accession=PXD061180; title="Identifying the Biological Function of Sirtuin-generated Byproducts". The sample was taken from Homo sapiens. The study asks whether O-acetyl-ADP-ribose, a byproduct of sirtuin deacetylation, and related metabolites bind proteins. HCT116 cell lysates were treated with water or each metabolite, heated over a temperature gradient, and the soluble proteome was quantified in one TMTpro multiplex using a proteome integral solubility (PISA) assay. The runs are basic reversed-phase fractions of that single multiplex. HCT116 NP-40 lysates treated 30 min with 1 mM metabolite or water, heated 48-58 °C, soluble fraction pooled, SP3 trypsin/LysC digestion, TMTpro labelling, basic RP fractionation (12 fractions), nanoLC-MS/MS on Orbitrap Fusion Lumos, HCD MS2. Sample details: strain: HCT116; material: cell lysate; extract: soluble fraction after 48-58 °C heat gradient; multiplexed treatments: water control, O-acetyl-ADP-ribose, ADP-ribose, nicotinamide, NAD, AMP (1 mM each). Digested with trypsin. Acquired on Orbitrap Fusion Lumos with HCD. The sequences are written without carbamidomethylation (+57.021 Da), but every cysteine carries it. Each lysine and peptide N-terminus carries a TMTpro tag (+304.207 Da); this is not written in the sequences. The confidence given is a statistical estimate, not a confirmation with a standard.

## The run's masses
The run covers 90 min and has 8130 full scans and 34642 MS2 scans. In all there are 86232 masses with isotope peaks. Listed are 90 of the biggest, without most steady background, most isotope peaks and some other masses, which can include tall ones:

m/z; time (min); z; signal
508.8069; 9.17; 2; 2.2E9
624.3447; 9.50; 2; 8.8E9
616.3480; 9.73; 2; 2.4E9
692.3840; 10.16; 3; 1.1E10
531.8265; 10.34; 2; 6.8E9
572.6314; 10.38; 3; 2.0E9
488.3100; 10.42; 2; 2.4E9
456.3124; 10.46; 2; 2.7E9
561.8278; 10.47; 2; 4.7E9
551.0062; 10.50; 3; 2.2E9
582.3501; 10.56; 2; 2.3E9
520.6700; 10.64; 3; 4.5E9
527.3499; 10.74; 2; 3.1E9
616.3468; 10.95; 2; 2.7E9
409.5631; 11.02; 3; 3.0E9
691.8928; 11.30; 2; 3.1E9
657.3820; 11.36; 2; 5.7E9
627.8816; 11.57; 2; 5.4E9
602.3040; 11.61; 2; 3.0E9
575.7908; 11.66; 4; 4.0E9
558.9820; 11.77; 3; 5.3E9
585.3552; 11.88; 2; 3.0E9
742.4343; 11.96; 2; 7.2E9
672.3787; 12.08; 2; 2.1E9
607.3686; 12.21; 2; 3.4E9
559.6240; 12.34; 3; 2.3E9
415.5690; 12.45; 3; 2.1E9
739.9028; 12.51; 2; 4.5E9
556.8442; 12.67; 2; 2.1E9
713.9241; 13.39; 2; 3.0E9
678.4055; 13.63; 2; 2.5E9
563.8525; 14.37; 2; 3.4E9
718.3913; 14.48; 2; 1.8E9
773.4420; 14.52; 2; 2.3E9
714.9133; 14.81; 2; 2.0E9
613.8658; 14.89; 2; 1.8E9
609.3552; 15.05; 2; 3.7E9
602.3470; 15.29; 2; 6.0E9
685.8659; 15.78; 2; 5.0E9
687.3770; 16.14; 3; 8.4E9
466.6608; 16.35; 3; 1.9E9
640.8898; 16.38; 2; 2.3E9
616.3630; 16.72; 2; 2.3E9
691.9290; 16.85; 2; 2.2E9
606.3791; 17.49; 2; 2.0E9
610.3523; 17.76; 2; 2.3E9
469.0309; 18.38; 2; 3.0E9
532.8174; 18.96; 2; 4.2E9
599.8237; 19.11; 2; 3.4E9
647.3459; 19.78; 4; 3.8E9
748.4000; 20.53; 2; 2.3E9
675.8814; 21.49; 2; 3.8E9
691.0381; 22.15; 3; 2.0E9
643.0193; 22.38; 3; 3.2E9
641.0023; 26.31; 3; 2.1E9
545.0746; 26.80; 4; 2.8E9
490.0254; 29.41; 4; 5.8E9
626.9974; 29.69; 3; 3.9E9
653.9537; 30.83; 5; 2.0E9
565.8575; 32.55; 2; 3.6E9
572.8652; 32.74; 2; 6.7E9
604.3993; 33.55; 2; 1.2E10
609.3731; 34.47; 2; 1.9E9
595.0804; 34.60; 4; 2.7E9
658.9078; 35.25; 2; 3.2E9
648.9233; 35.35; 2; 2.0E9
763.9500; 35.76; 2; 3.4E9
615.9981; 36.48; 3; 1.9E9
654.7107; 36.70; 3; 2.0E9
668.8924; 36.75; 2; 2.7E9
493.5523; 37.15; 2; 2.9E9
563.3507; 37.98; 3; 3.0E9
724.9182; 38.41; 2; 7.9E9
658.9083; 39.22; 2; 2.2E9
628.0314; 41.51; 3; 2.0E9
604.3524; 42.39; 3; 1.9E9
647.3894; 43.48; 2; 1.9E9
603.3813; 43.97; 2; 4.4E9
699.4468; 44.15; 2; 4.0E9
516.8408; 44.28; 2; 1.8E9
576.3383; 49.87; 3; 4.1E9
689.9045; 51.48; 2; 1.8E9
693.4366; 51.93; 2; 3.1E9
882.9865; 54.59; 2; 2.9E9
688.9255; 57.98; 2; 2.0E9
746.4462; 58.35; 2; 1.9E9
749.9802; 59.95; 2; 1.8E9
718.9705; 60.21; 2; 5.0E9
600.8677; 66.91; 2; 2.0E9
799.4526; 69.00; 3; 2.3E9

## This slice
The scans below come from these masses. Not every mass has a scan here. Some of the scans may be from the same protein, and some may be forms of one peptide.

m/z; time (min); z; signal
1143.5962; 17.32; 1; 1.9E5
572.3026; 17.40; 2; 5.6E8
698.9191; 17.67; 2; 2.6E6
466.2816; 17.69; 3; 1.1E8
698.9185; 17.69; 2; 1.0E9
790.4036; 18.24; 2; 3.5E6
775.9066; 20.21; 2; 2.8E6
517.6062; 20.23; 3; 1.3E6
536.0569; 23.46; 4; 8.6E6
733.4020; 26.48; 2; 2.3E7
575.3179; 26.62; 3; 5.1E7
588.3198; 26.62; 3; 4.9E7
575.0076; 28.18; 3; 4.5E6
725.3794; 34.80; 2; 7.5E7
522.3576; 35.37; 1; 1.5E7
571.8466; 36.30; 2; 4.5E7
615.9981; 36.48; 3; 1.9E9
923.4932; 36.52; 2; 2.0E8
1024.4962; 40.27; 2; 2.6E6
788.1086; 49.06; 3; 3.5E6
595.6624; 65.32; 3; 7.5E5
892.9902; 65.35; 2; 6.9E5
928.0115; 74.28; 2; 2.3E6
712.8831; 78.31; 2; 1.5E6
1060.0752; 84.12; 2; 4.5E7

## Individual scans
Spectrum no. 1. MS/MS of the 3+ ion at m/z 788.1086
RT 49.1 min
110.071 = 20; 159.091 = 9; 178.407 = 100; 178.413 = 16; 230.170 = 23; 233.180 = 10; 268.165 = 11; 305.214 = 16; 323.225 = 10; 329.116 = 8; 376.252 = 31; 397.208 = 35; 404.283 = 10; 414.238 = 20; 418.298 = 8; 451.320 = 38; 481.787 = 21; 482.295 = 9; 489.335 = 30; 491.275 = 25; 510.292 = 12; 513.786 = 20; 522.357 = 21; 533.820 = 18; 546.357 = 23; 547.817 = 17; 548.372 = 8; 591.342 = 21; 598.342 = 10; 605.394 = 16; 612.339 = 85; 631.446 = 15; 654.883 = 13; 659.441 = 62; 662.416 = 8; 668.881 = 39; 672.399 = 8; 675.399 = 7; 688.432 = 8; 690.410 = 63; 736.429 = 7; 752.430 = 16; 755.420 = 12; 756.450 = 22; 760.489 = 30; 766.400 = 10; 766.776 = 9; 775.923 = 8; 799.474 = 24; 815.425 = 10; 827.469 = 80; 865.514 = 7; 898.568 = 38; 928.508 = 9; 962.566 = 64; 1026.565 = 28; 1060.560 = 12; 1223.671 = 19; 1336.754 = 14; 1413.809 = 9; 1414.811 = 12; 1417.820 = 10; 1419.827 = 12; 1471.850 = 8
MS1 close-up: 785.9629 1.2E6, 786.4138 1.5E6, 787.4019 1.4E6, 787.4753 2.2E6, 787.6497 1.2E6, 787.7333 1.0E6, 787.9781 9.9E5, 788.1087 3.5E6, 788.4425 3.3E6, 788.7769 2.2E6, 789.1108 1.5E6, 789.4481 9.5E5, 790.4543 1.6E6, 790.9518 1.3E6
Rank 1: NATVHPGLELPLM(ox)M(ox)AK, 0.98
From: Phosphoribosyl pyrophosphate synthase-associated protein 1 (PRPSAP1, Q14558)
Fragment ions:
y1: 451.320
y2: 522.357
y6: 1026.565
y6++: 513.786
b3: 591.342
b4: 690.410
b5: 827.469
b5++: 414.238
b7++: 491.275
b8++: 547.817
b9: 1223.671
b9++: 612.339
b10: 1336.754
b10++: 668.881
y3-CH4SO: 605.394
y4-CH4SO: 752.430
y5-CH4SO: 865.514
y6-CH4SO: 962.566
y6-CH4SO++: 481.787
y11-CH4SO: 1471.850
y14-NH3++: 928.508
b4-H2O: 672.399
a4: 662.416
a5: 799.474
p-CH4SO+++: 766.776
int. PGL: 268.165
int. PGLE: 397.208
int. PGLEL: 510.292
Imm-H: 110.071
cleaved tag: 305.214

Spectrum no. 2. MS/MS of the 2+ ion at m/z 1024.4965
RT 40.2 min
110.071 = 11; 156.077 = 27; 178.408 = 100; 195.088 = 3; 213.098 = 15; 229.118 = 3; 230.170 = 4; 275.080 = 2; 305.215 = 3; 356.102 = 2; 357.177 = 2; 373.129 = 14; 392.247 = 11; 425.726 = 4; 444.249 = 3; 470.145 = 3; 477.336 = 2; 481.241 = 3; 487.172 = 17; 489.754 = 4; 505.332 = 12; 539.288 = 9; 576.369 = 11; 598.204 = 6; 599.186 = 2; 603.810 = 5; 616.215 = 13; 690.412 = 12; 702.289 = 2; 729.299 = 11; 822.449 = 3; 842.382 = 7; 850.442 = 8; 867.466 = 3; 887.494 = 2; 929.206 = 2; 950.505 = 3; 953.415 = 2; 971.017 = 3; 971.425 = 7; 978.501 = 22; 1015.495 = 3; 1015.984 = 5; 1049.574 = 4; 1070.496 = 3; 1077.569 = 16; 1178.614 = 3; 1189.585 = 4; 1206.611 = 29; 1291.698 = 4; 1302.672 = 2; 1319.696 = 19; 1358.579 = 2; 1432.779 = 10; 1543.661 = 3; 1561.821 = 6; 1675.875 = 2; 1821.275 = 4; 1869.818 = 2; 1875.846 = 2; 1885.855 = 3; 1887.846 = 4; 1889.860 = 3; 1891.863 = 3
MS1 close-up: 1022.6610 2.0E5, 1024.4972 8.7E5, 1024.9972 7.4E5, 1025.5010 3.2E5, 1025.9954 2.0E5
Rank 1: SIANCQVELLENCGH, 0.99
From: Monoacylglycerol lipase ABHD6 (ABHD6, Q9BV23)
Fragment ions:
y1: 156.077
y2: 213.098
y3: 373.129
y4: 487.172
y5: 616.215
y6: 729.299
y7: 842.382
y8: 971.425
y9: 1070.496
y11: 1358.579
y13: 1543.661
b1: 392.247
b2: 505.332
b3: 576.369
b4: 690.412
b5: 850.442
b6: 978.501
b7: 1077.569
b8: 1206.611
b9: 1319.696
b10: 1432.779
b11: 1561.821
b12: 1675.875
y2-H2O: 195.088
y4-NH3: 470.145
y5-H2O: 598.204
y5-NH3: 599.186
y8-H2O: 953.415
b8-NH3: 1189.585
b9-NH3: 1302.672
a2: 477.336
a5: 822.449
a6: 950.505
a7: 1049.574
a8: 1178.614
a9: 1291.698
p-H2O++: 1015.495
p-NH3++: 1015.984
int. VE: 229.118
int. NC: 275.080
int. QVE: 357.177
Imm-H: 110.071
cleaved tag: 305.215

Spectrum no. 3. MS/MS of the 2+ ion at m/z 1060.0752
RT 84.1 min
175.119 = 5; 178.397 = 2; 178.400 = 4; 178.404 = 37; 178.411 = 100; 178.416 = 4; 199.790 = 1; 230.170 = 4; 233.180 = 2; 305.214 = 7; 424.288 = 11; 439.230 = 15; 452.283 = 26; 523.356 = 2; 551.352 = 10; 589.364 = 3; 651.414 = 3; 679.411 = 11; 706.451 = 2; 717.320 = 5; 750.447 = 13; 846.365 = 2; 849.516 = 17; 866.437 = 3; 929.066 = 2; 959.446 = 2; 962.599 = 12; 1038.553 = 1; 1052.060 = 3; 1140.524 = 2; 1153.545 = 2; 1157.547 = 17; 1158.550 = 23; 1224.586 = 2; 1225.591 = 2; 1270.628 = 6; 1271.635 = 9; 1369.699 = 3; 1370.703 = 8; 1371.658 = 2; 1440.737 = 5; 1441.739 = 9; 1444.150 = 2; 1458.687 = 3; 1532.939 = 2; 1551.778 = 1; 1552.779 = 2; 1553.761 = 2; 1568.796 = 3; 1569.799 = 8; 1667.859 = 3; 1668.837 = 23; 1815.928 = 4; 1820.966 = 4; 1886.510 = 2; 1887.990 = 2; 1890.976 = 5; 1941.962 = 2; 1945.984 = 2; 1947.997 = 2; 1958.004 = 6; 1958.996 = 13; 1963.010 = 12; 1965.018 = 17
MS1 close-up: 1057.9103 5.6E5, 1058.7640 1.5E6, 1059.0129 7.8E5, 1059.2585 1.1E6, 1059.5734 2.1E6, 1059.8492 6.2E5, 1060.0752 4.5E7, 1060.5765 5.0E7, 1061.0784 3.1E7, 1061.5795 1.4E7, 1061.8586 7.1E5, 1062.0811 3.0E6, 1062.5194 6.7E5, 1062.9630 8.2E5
Rank 1: FVQAVIPTIEYDYTR, 0.99
From: Ubiquitin-like-conjugating enzyme ATG3 (ATG3, Q9NT62)
Fragment ions:
y1: 175.119
y3: 439.230
y5: 717.320
y6: 846.365
y7: 959.446
y9: 1157.547
y10: 1270.628
y11: 1369.699
y12: 1440.737
y13: 1568.796
y14: 1667.859
b1: 452.283
b2: 551.352
b3: 679.411
b4: 750.447
b5: 849.516
b6: 962.599
y9-NH3: 1140.524
y13-NH3: 1551.778
a1: 424.288
a2: 523.356
a3: 651.414
cleaved tag: 305.214
y9 isotope: 1158.550
y13-NH3 isotope: 1552.779

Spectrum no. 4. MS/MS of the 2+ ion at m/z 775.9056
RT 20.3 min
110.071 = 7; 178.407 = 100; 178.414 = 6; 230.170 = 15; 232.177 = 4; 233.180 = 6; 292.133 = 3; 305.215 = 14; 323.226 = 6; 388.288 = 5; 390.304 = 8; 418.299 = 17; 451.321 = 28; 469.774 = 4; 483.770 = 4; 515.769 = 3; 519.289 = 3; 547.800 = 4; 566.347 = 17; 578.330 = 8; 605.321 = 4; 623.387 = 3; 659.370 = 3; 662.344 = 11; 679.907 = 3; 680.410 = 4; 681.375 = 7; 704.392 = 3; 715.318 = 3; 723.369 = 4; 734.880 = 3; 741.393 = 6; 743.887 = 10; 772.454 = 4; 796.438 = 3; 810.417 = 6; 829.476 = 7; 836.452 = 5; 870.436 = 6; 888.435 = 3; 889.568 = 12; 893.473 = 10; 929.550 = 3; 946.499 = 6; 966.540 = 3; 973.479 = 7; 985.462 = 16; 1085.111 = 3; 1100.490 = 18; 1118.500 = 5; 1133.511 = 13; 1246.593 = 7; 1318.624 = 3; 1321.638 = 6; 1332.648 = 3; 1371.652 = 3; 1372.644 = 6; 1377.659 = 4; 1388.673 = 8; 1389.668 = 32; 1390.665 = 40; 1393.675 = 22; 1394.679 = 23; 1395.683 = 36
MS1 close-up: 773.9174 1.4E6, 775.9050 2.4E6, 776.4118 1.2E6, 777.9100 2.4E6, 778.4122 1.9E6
Rank 1: LCYEDDK, 0.99
From: Interleukin-13 receptor subunit alpha-1 (IL13RA1, P78552)
Fragment ions:
y1: 451.321
y2: 566.347
y3: 681.375
y4: 810.417
y5: 973.479
y6: 1133.511
b1: 418.299
b2: 578.330
b3: 741.393
b4: 870.436
b5: 985.462
b6: 1100.490
a1: 390.304
cleaved tag: 305.215

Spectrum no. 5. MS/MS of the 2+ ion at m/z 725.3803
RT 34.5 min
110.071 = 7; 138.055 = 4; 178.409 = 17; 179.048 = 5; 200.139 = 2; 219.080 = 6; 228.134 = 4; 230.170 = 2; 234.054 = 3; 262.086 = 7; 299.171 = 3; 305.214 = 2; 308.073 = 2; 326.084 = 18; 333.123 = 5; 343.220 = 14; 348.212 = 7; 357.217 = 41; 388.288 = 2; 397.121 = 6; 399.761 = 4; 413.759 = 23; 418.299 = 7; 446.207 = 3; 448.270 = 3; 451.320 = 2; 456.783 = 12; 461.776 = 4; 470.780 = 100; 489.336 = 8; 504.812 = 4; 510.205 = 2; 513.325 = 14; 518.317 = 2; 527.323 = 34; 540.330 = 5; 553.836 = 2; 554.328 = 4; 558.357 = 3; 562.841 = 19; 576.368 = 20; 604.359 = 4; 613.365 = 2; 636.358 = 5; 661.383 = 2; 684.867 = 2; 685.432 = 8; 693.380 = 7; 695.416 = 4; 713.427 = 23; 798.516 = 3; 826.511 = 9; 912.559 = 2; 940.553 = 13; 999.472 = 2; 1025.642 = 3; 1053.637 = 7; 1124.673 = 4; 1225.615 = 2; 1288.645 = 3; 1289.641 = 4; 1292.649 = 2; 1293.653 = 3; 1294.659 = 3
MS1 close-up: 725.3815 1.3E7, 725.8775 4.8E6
Rank 1: LASHLNLAM(ox)C, 0.99
From: Peptidyl-prolyl cis-trans isomerase FKBP4 (FKBP4, Q02790)
Fragment ions:
y1: 179.048
y2: 326.084
y3: 397.121
y4: 510.205
b1: 418.299
b2: 489.336
b3: 576.368
b4: 713.427
b5: 826.511
b5++: 413.759
b6: 940.553
b6++: 470.780
b7: 1053.637
b7++: 527.323
b8: 1124.673
b8++: 562.841
b9++: 636.358
y2-CH4SO: 262.086
y2-H2O: 308.073
y3-CH4SO: 333.123
y4-CH4SO: 446.207
b3-H2O: 558.357
b4-H2O: 695.416
b6-H2O++: 461.776
b7-H2O++: 518.317
b8-H2O++: 553.836
b8-NH3++: 554.328
a4: 685.432
a5: 798.516
a6: 912.559
a7: 1025.642
p-CH4SO++: 693.380
int. LN-CO: 200.139
int. AM(ox): 219.080
int. LN: 228.134
int. NLA: 299.171
Imm-H: 110.071
cleaved tag: 305.214

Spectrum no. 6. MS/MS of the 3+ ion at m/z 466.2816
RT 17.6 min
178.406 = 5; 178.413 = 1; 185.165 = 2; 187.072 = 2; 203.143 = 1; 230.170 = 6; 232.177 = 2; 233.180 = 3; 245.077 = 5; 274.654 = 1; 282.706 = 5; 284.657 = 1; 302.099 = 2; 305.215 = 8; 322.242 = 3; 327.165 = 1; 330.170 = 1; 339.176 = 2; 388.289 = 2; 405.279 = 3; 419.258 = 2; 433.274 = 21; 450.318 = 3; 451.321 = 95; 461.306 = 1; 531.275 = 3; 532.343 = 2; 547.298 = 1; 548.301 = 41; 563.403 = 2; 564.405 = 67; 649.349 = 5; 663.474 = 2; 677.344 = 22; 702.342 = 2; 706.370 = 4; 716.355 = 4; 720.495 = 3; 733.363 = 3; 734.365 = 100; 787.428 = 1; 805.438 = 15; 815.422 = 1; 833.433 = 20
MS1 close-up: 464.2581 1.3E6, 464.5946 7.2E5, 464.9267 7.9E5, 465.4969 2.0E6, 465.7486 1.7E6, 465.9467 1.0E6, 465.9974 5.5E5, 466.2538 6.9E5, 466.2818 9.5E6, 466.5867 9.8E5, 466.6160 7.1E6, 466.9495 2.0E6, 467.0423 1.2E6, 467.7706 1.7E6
Rank 1: QDEGVLK, 0.99
From: Peptidyl-prolyl cis-trans isomerase FKBP4 (FKBP4, Q02790)
Fragment ions:
y1: 451.321
y2: 564.405
y2++: 282.706
y3: 663.474
y4: 720.495
b1: 433.274
b2: 548.301
b3: 677.344
b4: 734.365
b5: 833.433
b2-NH3: 531.275
b4-H2O: 716.355
b5-H2O: 815.422
a1: 405.279
a3: 649.349
a4: 706.370
a5: 805.438
int. EG: 187.072
int. DE: 245.077
int. DEG: 302.099
cleaved tag: 305.215

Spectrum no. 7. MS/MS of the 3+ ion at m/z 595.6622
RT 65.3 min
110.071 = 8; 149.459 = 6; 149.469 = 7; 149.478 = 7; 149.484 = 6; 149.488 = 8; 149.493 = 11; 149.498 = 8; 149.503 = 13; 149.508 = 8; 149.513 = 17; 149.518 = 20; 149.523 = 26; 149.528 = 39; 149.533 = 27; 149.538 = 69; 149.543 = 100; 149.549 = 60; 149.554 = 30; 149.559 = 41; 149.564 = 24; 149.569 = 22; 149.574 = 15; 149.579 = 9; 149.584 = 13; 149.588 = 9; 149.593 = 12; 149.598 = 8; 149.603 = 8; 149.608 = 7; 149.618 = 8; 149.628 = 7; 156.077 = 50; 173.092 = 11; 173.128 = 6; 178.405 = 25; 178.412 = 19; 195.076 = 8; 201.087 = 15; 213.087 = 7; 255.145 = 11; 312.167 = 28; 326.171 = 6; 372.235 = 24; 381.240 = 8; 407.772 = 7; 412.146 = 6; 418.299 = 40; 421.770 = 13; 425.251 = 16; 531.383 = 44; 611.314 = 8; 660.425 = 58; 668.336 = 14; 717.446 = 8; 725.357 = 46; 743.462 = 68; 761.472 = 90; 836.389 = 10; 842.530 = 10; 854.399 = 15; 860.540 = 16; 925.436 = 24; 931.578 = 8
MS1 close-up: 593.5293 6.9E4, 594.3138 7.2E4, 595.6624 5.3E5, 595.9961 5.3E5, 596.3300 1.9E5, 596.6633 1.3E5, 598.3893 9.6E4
Rank 1: IIETVAEGGGELGVH, 0.99
From: Ubiquitin-like-conjugating enzyme ATG3 (ATG3, Q9NT62)
Fragment ions:
y1: 156.077
y2: 255.145
y3: 312.167
y4: 425.251
y6: 611.314
y7: 668.336
y8: 725.357
y9: 854.399
y10: 925.436
b1: 418.299
b2: 531.383
b3: 660.425
b4: 761.472
b5: 860.540
b6: 931.578
y9-H2O: 836.389
b4-H2O: 743.462
b5-H2O: 842.530
int. AE-CO: 173.092
int. AE: 201.087
Imm-H: 110.071

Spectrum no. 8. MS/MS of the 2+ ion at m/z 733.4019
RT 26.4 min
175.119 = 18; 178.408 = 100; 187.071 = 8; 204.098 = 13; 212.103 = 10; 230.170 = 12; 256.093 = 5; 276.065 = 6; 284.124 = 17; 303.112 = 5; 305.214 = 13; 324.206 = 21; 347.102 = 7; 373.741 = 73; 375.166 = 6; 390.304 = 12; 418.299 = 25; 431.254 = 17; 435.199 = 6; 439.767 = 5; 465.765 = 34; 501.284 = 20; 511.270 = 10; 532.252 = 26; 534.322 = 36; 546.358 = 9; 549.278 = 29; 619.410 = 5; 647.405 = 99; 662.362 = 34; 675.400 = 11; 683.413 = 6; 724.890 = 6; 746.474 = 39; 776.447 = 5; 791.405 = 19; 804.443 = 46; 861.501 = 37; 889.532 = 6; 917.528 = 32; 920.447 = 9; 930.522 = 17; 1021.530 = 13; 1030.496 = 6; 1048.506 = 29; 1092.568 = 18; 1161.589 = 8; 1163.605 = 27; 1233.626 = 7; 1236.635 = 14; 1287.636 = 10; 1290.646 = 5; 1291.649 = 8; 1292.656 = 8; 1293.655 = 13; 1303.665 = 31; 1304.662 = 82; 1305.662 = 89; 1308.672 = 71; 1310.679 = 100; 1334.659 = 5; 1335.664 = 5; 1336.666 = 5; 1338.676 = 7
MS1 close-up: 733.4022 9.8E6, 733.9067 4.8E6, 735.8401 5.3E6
Rank 1: IQEEIPNYR, 0.99
From: Phosphoribosyl pyrophosphate synthase-associated protein 1 (PRPSAP1, Q14558)
Fragment ions:
y1: 175.119
y4: 549.278
y5: 662.362
y6: 791.405
y7: 920.447
y8: 1048.506
b1: 418.299
b2: 546.358
b3: 675.400
b4: 804.443
b5: 917.528
y3-NH3: 435.199
y4-NH3: 532.252
y8-H2O: 1030.496
a1: 390.304
a3: 647.405
a4: 776.447
a5: 889.532
p-NH3++: 724.890
int. PNY: 375.166
cleaved tag: 305.214

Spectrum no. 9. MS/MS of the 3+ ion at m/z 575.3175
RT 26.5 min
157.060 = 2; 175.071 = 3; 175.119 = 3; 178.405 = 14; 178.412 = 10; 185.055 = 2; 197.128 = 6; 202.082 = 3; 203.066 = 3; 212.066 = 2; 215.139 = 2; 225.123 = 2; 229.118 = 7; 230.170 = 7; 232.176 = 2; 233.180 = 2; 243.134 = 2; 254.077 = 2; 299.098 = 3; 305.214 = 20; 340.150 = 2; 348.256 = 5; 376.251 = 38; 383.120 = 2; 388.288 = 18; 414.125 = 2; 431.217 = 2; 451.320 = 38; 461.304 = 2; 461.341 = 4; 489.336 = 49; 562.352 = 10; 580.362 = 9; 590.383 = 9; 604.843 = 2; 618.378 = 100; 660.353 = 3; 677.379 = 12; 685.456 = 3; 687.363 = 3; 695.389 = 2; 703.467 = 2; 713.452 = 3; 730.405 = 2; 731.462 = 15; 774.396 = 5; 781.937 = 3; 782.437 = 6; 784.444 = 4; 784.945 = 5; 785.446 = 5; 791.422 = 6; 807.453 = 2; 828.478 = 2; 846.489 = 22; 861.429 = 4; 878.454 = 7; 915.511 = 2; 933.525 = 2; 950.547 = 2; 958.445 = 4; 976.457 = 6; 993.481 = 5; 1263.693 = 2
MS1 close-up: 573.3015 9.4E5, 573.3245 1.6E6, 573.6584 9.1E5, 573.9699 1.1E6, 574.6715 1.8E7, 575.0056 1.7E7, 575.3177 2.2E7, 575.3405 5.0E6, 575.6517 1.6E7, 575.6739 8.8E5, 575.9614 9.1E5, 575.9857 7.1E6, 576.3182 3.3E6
Rank 1: ALELDSNN(-nh3)EK, 0.75; something unlisted, 0.25
From: Peptidyl-prolyl cis-trans isomerase FKBP4 (FKBP4, Q02790), if the peptide is right
Fragment ions:
y1: 451.320
y2: 580.362
y3: 677.379
y4: 791.422
y5: 878.454
y6: 993.481
b1: 376.251
b2: 489.336
b3: 618.378
b4: 731.462
b5: 846.489
b6: 933.525
y2-H2O: 562.352
y3-NH3: 660.353
y4-NH3: 774.396
y5-NH3: 861.429
y5-NH3++: 431.217
y6-NH3: 976.457
b4-H2O: 713.452
b5-H2O: 828.478
b6-H2O: 915.511
a1: 348.256
a2: 461.341
a3: 590.383
a4: 703.467
int. DS-CO: 175.071
int. DS-H2O: 185.055
int. SN: 202.082
int. DS: 203.066
int. NN(-nh3): 212.066
int. LE-CO: 215.139
int. LE-H2O: 225.123
int. LD: 229.118
int. LE: 243.134
int. SNN(-nh3): 299.098
int. DSNN(-nh3): 414.125
cleaved tag: 305.214

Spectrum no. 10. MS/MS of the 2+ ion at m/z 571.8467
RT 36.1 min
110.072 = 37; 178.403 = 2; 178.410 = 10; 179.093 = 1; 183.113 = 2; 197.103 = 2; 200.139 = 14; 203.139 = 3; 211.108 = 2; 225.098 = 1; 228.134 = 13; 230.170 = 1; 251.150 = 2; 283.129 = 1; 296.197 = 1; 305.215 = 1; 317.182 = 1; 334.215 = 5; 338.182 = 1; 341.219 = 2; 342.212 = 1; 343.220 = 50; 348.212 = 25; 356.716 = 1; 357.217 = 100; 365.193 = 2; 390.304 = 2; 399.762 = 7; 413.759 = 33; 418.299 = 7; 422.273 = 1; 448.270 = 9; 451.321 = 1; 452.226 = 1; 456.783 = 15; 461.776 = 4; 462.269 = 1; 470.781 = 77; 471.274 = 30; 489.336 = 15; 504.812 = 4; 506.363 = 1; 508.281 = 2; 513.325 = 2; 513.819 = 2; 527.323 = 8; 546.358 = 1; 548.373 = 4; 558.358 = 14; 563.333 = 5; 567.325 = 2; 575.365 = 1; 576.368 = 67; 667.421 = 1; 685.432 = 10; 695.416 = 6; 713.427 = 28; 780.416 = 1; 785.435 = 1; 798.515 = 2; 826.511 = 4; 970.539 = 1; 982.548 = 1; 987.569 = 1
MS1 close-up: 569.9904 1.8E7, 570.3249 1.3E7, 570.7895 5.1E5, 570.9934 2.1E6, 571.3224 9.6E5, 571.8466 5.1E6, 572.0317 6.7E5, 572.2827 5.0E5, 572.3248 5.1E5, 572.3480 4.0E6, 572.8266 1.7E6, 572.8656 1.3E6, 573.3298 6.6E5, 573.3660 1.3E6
Compared with scan 5, the neutral mass is about 307.07 Da lighter. Recurring here: that scan's b1, b2, b3, b4, b5, b5++, b6++ and b7++. Moved by the same mass: scan 5's y4 to 203.139 (y2 here).
Rank 1: LASHLNLA, 0.99
From: Peptidyl-prolyl cis-trans isomerase FKBP4 (FKBP4, Q02790)
Fragment ions:
y2: 203.139
y3: 317.182
y5: 567.325
b1: 418.299
b2: 489.336
b3: 576.368
b4: 713.427
b4++: 357.217
b5: 826.511
b5++: 413.759
b6++: 470.781
b7++: 527.323
b3-H2O: 558.358
b4-H2O: 695.416
b4-H2O++: 348.212
b6-H2O++: 461.776
b6-NH3++: 462.269
a1: 390.304
a3: 548.373
a4: 685.432
a5: 798.515
p-NH3++: 563.333
int. SH-CO: 197.103
int. LN-CO: 200.139
int. SH: 225.098
int. LN: 228.134
int. HL: 251.150
int. SHL: 338.182
int. LNL: 341.219
int. HLN: 365.193
int. SHLN: 452.226
Imm-H: 110.072
cleaved tag: 305.215

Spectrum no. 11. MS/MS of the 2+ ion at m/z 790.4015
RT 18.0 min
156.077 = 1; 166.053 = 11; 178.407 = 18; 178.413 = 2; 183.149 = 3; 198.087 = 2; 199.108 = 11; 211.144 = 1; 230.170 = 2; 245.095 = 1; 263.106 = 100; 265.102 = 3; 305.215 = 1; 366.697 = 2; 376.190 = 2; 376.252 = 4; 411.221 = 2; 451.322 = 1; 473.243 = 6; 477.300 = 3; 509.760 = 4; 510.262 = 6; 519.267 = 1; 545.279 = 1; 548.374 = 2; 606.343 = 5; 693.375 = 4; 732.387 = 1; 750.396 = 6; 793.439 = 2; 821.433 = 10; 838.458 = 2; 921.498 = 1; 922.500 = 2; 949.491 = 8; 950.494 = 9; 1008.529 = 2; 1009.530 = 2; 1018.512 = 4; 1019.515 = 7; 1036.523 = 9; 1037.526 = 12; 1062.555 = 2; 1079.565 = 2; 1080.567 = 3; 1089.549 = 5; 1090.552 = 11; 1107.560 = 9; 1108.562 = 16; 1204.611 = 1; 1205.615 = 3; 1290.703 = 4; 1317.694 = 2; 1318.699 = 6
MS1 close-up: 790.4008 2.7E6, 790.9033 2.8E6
Rank 1: ATESGAQSAPLPM(ox), 0.99
From: Peptidyl-prolyl cis-trans isomerase FKBP4 (FKBP4, Q02790)
Fragment ions:
y1: 166.053
y2: 263.106
y3: 376.190
y4: 473.243
b1: 376.252
b2: 477.300
b3: 606.343
b4: 693.375
b5: 750.396
b6: 821.433
b7: 949.491
b8: 1036.523
b9: 1107.560
b10: 1204.611
b11: 1317.694
y2-CH4SO: 199.108
y2-H2O: 245.095
b5-H2O: 732.387
b8-H2O: 1018.512
b9-H2O: 1089.549
a6: 793.439
a7: 921.498
a8: 1008.529
a9: 1079.565
int. PL-CO: 183.149
int. PL: 211.144
cleaved tag: 305.215
b7 isotope: 950.494
a8 isotope: 1009.530

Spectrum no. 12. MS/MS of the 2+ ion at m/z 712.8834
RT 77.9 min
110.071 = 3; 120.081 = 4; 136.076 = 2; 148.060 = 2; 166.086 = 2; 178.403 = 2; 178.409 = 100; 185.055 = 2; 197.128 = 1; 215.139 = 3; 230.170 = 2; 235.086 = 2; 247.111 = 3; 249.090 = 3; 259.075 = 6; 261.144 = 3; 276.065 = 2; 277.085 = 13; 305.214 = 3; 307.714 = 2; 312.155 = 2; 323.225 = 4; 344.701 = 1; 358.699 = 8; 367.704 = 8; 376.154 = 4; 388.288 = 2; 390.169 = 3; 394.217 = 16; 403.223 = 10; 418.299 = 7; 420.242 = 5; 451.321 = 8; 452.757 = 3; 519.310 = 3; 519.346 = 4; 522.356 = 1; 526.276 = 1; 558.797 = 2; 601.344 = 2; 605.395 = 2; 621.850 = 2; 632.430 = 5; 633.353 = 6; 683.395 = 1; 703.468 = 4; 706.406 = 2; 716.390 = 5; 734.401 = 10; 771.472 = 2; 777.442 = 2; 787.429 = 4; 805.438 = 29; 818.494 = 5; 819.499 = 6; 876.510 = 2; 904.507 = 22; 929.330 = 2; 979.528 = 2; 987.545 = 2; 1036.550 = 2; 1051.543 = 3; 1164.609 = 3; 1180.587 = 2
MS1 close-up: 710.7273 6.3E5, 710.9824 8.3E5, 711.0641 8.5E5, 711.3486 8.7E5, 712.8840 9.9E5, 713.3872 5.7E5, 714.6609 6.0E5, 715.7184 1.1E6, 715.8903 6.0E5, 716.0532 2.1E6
Rank 1: DVNTAVM(ox)ELL, 0.99
From: Phosphoribosyl pyrophosphate synthase-associated protein 1 (PRPSAP1, Q14558)
Fragment ions:
b1: 420.242
b2: 519.310
b3: 633.353
b4: 734.401
b5: 805.438
b6: 904.507
b7: 1051.543
b8: 1180.587
b4-H2O: 716.390
b5-H2O: 787.429
b7-CH4SO: 987.545
a4: 706.406
a5: 777.442
a6: 876.510
int. VM(ox)E: 376.154
int. M(ox)EL: 390.169
cleaved tag: 305.214

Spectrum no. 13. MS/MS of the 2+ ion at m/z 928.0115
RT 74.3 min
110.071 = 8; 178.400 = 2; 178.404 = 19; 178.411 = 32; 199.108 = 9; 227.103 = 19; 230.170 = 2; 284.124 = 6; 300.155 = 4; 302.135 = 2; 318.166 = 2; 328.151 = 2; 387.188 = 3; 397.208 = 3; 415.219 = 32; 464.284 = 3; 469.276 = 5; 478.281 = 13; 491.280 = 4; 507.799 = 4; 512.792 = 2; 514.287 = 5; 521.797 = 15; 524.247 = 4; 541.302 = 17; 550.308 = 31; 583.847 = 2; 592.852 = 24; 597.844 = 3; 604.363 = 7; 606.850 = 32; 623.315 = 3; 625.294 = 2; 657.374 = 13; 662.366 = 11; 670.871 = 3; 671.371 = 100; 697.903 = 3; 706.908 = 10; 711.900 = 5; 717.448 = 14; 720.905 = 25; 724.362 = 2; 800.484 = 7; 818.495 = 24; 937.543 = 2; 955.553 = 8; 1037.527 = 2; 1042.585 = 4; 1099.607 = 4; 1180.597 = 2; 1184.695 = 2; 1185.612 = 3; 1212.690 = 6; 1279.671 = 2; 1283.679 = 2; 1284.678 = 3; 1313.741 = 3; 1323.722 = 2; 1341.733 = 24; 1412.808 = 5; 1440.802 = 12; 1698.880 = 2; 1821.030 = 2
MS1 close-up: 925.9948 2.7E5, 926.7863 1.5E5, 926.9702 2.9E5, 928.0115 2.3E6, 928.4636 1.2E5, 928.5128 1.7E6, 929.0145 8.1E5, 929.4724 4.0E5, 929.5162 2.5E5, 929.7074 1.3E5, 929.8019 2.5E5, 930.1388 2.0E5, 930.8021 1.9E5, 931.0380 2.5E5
Rank 1: GELLTHSGLEVPEGL, 0.99
From: SPRY domain-containing protein 4 (SPRYD4, Q8WW59)
Fragment ions:
y3: 318.166
y4: 415.219
y5: 514.287
y10: 1037.527
b2: 491.280
b3: 604.363
b4: 717.448
b5: 818.495
b6: 955.553
b7: 1042.585
b7++: 521.797
b8: 1099.607
b8++: 550.308
b9: 1212.690
b9++: 606.850
b10: 1341.733
b10++: 671.371
b11: 1440.802
b11++: 720.905
y3-H2O: 300.155
y4-H2O: 397.208
b5-H2O: 800.484
b6-H2O: 937.543
b7-H2O++: 512.792
b8-H2O++: 541.302
b9-H2O++: 597.844
b10-H2O: 1323.722
b10-H2O++: 662.366
b11-H2O++: 711.900
a9: 1184.695
a10: 1313.741
a11: 1412.808
int. PE-CO: 199.108
int. PE: 227.103
int. PEG: 284.124
int. SGLE: 387.188
Imm-H: 110.071

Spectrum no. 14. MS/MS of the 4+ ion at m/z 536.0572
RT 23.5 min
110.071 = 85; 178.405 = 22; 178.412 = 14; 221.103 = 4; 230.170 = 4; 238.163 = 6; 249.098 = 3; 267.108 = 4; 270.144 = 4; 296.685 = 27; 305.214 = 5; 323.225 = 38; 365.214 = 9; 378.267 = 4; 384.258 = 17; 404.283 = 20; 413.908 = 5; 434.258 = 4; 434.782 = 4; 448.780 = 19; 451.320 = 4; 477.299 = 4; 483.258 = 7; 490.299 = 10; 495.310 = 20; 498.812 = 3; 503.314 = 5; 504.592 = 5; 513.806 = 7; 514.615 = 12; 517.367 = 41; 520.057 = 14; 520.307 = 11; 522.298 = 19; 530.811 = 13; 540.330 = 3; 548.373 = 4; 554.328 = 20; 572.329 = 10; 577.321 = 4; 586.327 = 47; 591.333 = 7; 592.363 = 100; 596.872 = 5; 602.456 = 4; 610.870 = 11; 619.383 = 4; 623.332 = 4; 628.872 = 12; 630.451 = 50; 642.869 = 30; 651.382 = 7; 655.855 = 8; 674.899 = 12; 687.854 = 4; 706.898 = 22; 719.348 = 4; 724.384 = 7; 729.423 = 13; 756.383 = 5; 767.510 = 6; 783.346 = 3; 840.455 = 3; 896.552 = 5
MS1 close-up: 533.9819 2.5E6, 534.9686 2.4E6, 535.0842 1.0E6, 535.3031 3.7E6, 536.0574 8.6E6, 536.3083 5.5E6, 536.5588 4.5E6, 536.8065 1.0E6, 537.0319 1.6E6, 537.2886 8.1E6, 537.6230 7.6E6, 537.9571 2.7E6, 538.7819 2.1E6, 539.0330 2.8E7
Rank 1: unidentified

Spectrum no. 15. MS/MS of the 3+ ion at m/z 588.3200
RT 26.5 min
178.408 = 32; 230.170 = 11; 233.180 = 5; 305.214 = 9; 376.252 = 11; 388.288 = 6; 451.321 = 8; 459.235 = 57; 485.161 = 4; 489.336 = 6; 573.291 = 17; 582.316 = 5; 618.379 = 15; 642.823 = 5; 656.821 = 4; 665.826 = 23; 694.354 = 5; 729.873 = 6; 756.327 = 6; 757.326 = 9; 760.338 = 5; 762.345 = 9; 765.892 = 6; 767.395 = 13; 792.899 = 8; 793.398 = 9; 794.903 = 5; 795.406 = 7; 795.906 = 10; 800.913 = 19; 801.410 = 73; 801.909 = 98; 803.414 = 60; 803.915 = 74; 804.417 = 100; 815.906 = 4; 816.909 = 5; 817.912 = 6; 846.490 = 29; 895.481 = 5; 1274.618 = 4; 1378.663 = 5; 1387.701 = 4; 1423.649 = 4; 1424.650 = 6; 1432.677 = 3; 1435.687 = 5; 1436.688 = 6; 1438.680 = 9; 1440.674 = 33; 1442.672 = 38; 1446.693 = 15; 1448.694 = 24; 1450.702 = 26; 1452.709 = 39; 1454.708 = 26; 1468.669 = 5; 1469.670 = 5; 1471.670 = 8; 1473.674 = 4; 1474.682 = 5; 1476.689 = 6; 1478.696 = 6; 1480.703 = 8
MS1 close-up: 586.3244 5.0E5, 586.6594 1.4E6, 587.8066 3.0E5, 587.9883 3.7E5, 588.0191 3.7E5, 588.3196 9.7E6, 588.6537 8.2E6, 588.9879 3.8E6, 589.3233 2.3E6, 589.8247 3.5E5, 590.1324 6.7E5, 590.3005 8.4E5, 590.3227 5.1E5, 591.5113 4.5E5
Rank 1: ALELDSNNEK, carrying a sodium ion in place of a proton (+21.982 Da) at an undetermined site, 0.40; something unlisted, 0.60
From: Peptidyl-prolyl cis-trans isomerase FKBP4 (FKBP4, Q02790), if the peptide is right
Fragment ions:
y1: 451.321
y5: 895.481
y7++: 573.291
y8: 1274.618
y9: 1387.701
y9++: 694.354
b1: 376.252
b2: 489.336
b3: 618.379
p-H2O+++: 582.316
cleaved tag: 305.214

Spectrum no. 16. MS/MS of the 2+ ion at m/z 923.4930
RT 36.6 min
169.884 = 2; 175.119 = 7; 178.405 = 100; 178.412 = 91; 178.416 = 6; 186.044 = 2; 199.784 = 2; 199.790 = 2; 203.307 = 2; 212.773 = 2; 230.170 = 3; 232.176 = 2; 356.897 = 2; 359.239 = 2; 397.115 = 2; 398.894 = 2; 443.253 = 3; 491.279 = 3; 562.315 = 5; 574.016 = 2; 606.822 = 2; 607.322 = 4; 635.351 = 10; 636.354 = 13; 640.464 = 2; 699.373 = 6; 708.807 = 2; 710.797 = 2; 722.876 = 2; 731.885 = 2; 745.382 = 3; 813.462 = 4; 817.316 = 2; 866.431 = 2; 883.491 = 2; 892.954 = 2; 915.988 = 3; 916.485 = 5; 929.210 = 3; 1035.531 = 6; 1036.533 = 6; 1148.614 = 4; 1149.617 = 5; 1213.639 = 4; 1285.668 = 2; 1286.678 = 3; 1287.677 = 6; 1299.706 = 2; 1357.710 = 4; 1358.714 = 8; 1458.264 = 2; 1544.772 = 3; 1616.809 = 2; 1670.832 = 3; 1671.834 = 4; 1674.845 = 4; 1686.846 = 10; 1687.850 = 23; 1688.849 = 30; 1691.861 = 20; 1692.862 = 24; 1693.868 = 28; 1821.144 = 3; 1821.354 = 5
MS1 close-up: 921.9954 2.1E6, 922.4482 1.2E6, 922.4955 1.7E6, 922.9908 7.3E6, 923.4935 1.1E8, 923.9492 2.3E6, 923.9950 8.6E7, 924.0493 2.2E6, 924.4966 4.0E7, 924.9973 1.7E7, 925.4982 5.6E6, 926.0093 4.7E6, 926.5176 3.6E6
Rank 1: GEAHLAVNDFELAR, 0.90
From: Peptidyl-prolyl cis-trans isomerase FKBP4 (FKBP4, Q02790)
Fragment ions:
y1: 175.119
y3: 359.239
y5: 635.351
b2: 491.279
b3: 562.315
b4: 699.373
b6: 883.491
b10: 1358.714

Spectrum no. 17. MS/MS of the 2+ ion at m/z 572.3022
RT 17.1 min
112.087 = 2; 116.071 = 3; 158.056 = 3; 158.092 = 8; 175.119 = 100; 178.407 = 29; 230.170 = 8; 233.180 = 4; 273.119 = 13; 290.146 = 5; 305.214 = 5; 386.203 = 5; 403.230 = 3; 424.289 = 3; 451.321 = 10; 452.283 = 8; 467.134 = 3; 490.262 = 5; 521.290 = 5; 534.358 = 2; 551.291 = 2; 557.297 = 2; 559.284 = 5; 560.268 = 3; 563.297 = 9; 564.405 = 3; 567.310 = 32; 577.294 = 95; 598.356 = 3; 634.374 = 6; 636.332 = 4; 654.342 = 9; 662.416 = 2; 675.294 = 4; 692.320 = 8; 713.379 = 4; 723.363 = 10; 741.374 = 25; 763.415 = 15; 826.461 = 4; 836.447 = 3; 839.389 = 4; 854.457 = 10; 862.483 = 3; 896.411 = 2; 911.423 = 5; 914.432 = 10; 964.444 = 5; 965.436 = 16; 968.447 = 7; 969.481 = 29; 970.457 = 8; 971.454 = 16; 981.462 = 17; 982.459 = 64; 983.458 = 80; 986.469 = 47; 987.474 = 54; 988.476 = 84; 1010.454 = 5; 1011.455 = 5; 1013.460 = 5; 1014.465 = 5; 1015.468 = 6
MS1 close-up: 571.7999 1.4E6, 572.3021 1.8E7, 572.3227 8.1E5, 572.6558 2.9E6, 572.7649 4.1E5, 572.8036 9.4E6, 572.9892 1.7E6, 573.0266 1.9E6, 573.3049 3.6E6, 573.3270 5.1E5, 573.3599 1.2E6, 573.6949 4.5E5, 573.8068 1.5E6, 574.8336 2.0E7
Rank 1: FDSSLDR, 0.99
From: Peptidyl-prolyl cis-trans isomerase FKBP4 (FKBP4, Q02790)
Fragment ions:
y1: 175.119
y2: 290.146
y3: 403.230
y4: 490.262
y5: 577.294
y6: 692.320
b1: 452.283
b2: 567.310
b3: 654.342
b4: 741.374
b5: 854.457
b6: 969.481
y1-NH3: 158.092
y2-NH3: 273.119
y3-NH3: 386.203
y5-H2O: 559.284
y5-NH3: 560.268
y6-NH3: 675.294
b3-H2O: 636.332
b4-H2O: 723.363
b5-H2O: 836.447
a1: 424.289
a4: 713.379
a5: 826.461
p-H2O++: 563.297
Imm-R-NH3: 112.087
cleaved tag: 305.214

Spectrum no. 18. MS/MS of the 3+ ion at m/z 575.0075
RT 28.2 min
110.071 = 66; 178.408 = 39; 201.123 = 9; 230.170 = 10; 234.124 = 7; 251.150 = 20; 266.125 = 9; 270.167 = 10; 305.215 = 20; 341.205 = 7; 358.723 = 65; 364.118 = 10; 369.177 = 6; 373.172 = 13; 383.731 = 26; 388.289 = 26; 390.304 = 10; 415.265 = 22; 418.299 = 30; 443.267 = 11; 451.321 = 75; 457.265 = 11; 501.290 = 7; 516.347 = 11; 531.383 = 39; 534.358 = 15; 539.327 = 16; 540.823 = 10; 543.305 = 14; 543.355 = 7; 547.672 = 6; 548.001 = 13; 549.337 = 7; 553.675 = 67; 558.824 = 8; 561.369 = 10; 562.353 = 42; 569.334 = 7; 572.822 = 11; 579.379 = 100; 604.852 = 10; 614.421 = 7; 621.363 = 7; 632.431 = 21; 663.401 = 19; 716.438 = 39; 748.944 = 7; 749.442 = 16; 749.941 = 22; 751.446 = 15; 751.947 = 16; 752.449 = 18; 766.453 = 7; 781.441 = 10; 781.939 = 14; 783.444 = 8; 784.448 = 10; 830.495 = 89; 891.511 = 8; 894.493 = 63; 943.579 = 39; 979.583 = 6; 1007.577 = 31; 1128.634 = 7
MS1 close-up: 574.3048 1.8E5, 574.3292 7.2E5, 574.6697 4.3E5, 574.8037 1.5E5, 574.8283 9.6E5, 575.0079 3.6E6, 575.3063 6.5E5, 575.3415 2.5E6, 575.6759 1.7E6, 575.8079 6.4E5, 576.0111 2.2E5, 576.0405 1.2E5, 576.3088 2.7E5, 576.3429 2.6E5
Rank 1: IITM(ox)DLHQK, 0.50; LITM(ox)DLHQK, 0.50
The I/L forms fit the peaks equally well.
From: Phosphoribosyl pyrophosphate synthase-associated protein 1 (PRPSAP1, Q14558) (or a close relative)
Fragment ions for the leading candidate:
y1: 451.321
y2: 579.379
y3: 716.438
y3++: 358.723
y4++: 415.265
b1: 418.299
b2: 531.383
b3: 632.431
b5: 894.493
b6: 1007.577
b7++: 572.822
y2-H2O: 561.369
y2-NH3: 562.353
y7-CH4SO: 1128.634
b3-H2O: 614.421
b5-CH4SO: 830.495
b6-CH4SO: 943.579
a1: 390.304
a6: 979.583
p-CH4SO+++: 553.675
p-NH3+++: 569.334
int. LH: 251.150
int. HQ: 266.125
int. TM(ox)D: 364.118
Imm-H: 110.071
cleaved tag: 305.215

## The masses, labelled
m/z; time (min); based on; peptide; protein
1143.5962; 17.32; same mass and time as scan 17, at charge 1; FDSSLDR; FKBP4
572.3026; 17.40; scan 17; FDSSLDR; FKBP4
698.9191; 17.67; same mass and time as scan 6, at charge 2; QDEGVLK; FKBP4
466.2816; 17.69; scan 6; QDEGVLK; FKBP4
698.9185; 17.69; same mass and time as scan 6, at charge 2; QDEGVLK; FKBP4
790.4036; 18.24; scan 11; ATESGAQSAPLPM(ox); FKBP4
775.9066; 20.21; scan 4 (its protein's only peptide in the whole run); LCYEDDK; IL13RA1 (rests on one peptide)
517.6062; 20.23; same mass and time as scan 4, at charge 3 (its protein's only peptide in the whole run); LCYEDDK; IL13RA1 (rests on one peptide)
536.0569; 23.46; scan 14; unassigned; -
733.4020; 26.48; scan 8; IQEEIPNYR; PRPSAP1
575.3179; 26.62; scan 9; ALELDSNN(-nh3)EK (uncertain); FKBP4, if the peptide is right
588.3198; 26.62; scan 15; ALELDSNNEK, carrying a sodium ion in place of a proton (+21.982 Da) at an undetermined site (only a guess); FKBP4, if the peptide is right
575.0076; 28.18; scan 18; IITM(ox)DLHQK (I or L uncertain); PRPSAP1 (or a close relative)
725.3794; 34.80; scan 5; LASHLNLAM(ox)C; FKBP4
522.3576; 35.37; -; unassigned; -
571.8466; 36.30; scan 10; LASHLNLA; FKBP4
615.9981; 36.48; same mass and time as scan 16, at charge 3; GEAHLAVNDFELAR; FKBP4
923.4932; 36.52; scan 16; GEAHLAVNDFELAR; FKBP4
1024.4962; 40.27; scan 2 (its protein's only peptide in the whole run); SIANCQVELLENCGH; ABHD6 (rests on one peptide)
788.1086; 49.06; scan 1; NATVHPGLELPLM(ox)M(ox)AK; PRPSAP1
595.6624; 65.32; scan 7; IIETVAEGGGELGVH; ATG3
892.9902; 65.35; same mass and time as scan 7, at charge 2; IIETVAEGGGELGVH; ATG3
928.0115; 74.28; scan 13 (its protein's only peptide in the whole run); GELLTHSGLEVPEGL; SPRYD4 (rests on one peptide)
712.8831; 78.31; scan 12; DVNTAVM(ox)ELL; PRPSAP1
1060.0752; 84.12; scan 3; FVQAVIPTIEYDYTR; ATG3

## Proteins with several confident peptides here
- Scans 1, 8, 12 and 18: 4 peptides of Phosphoribosyl pyrophosphate synthase-associated protein 1 (PRPSAP1, Q14558). These scans cover residues 69-78, 130-138, 161-169 and 221-236 of its 356 residues. 1 of the peptides could also come from a close relative.
- Scans 3 and 7: 2 peptides of Ubiquitin-like-conjugating enzyme ATG3 (ATG3, Q9NT62). These scans cover residues 273-287 and 296-310 of its 314 residues.
- Scans 5, 6, 10, 11, 16 and 17: 6 peptides of Peptidyl-prolyl cis-trans isomerase FKBP4 (FKBP4, Q02790). These scans cover residues 8-20, 29-35, 67-73, 319-328 and 360-373 of its 459 residues. Scans 9 and 15 may belong here too.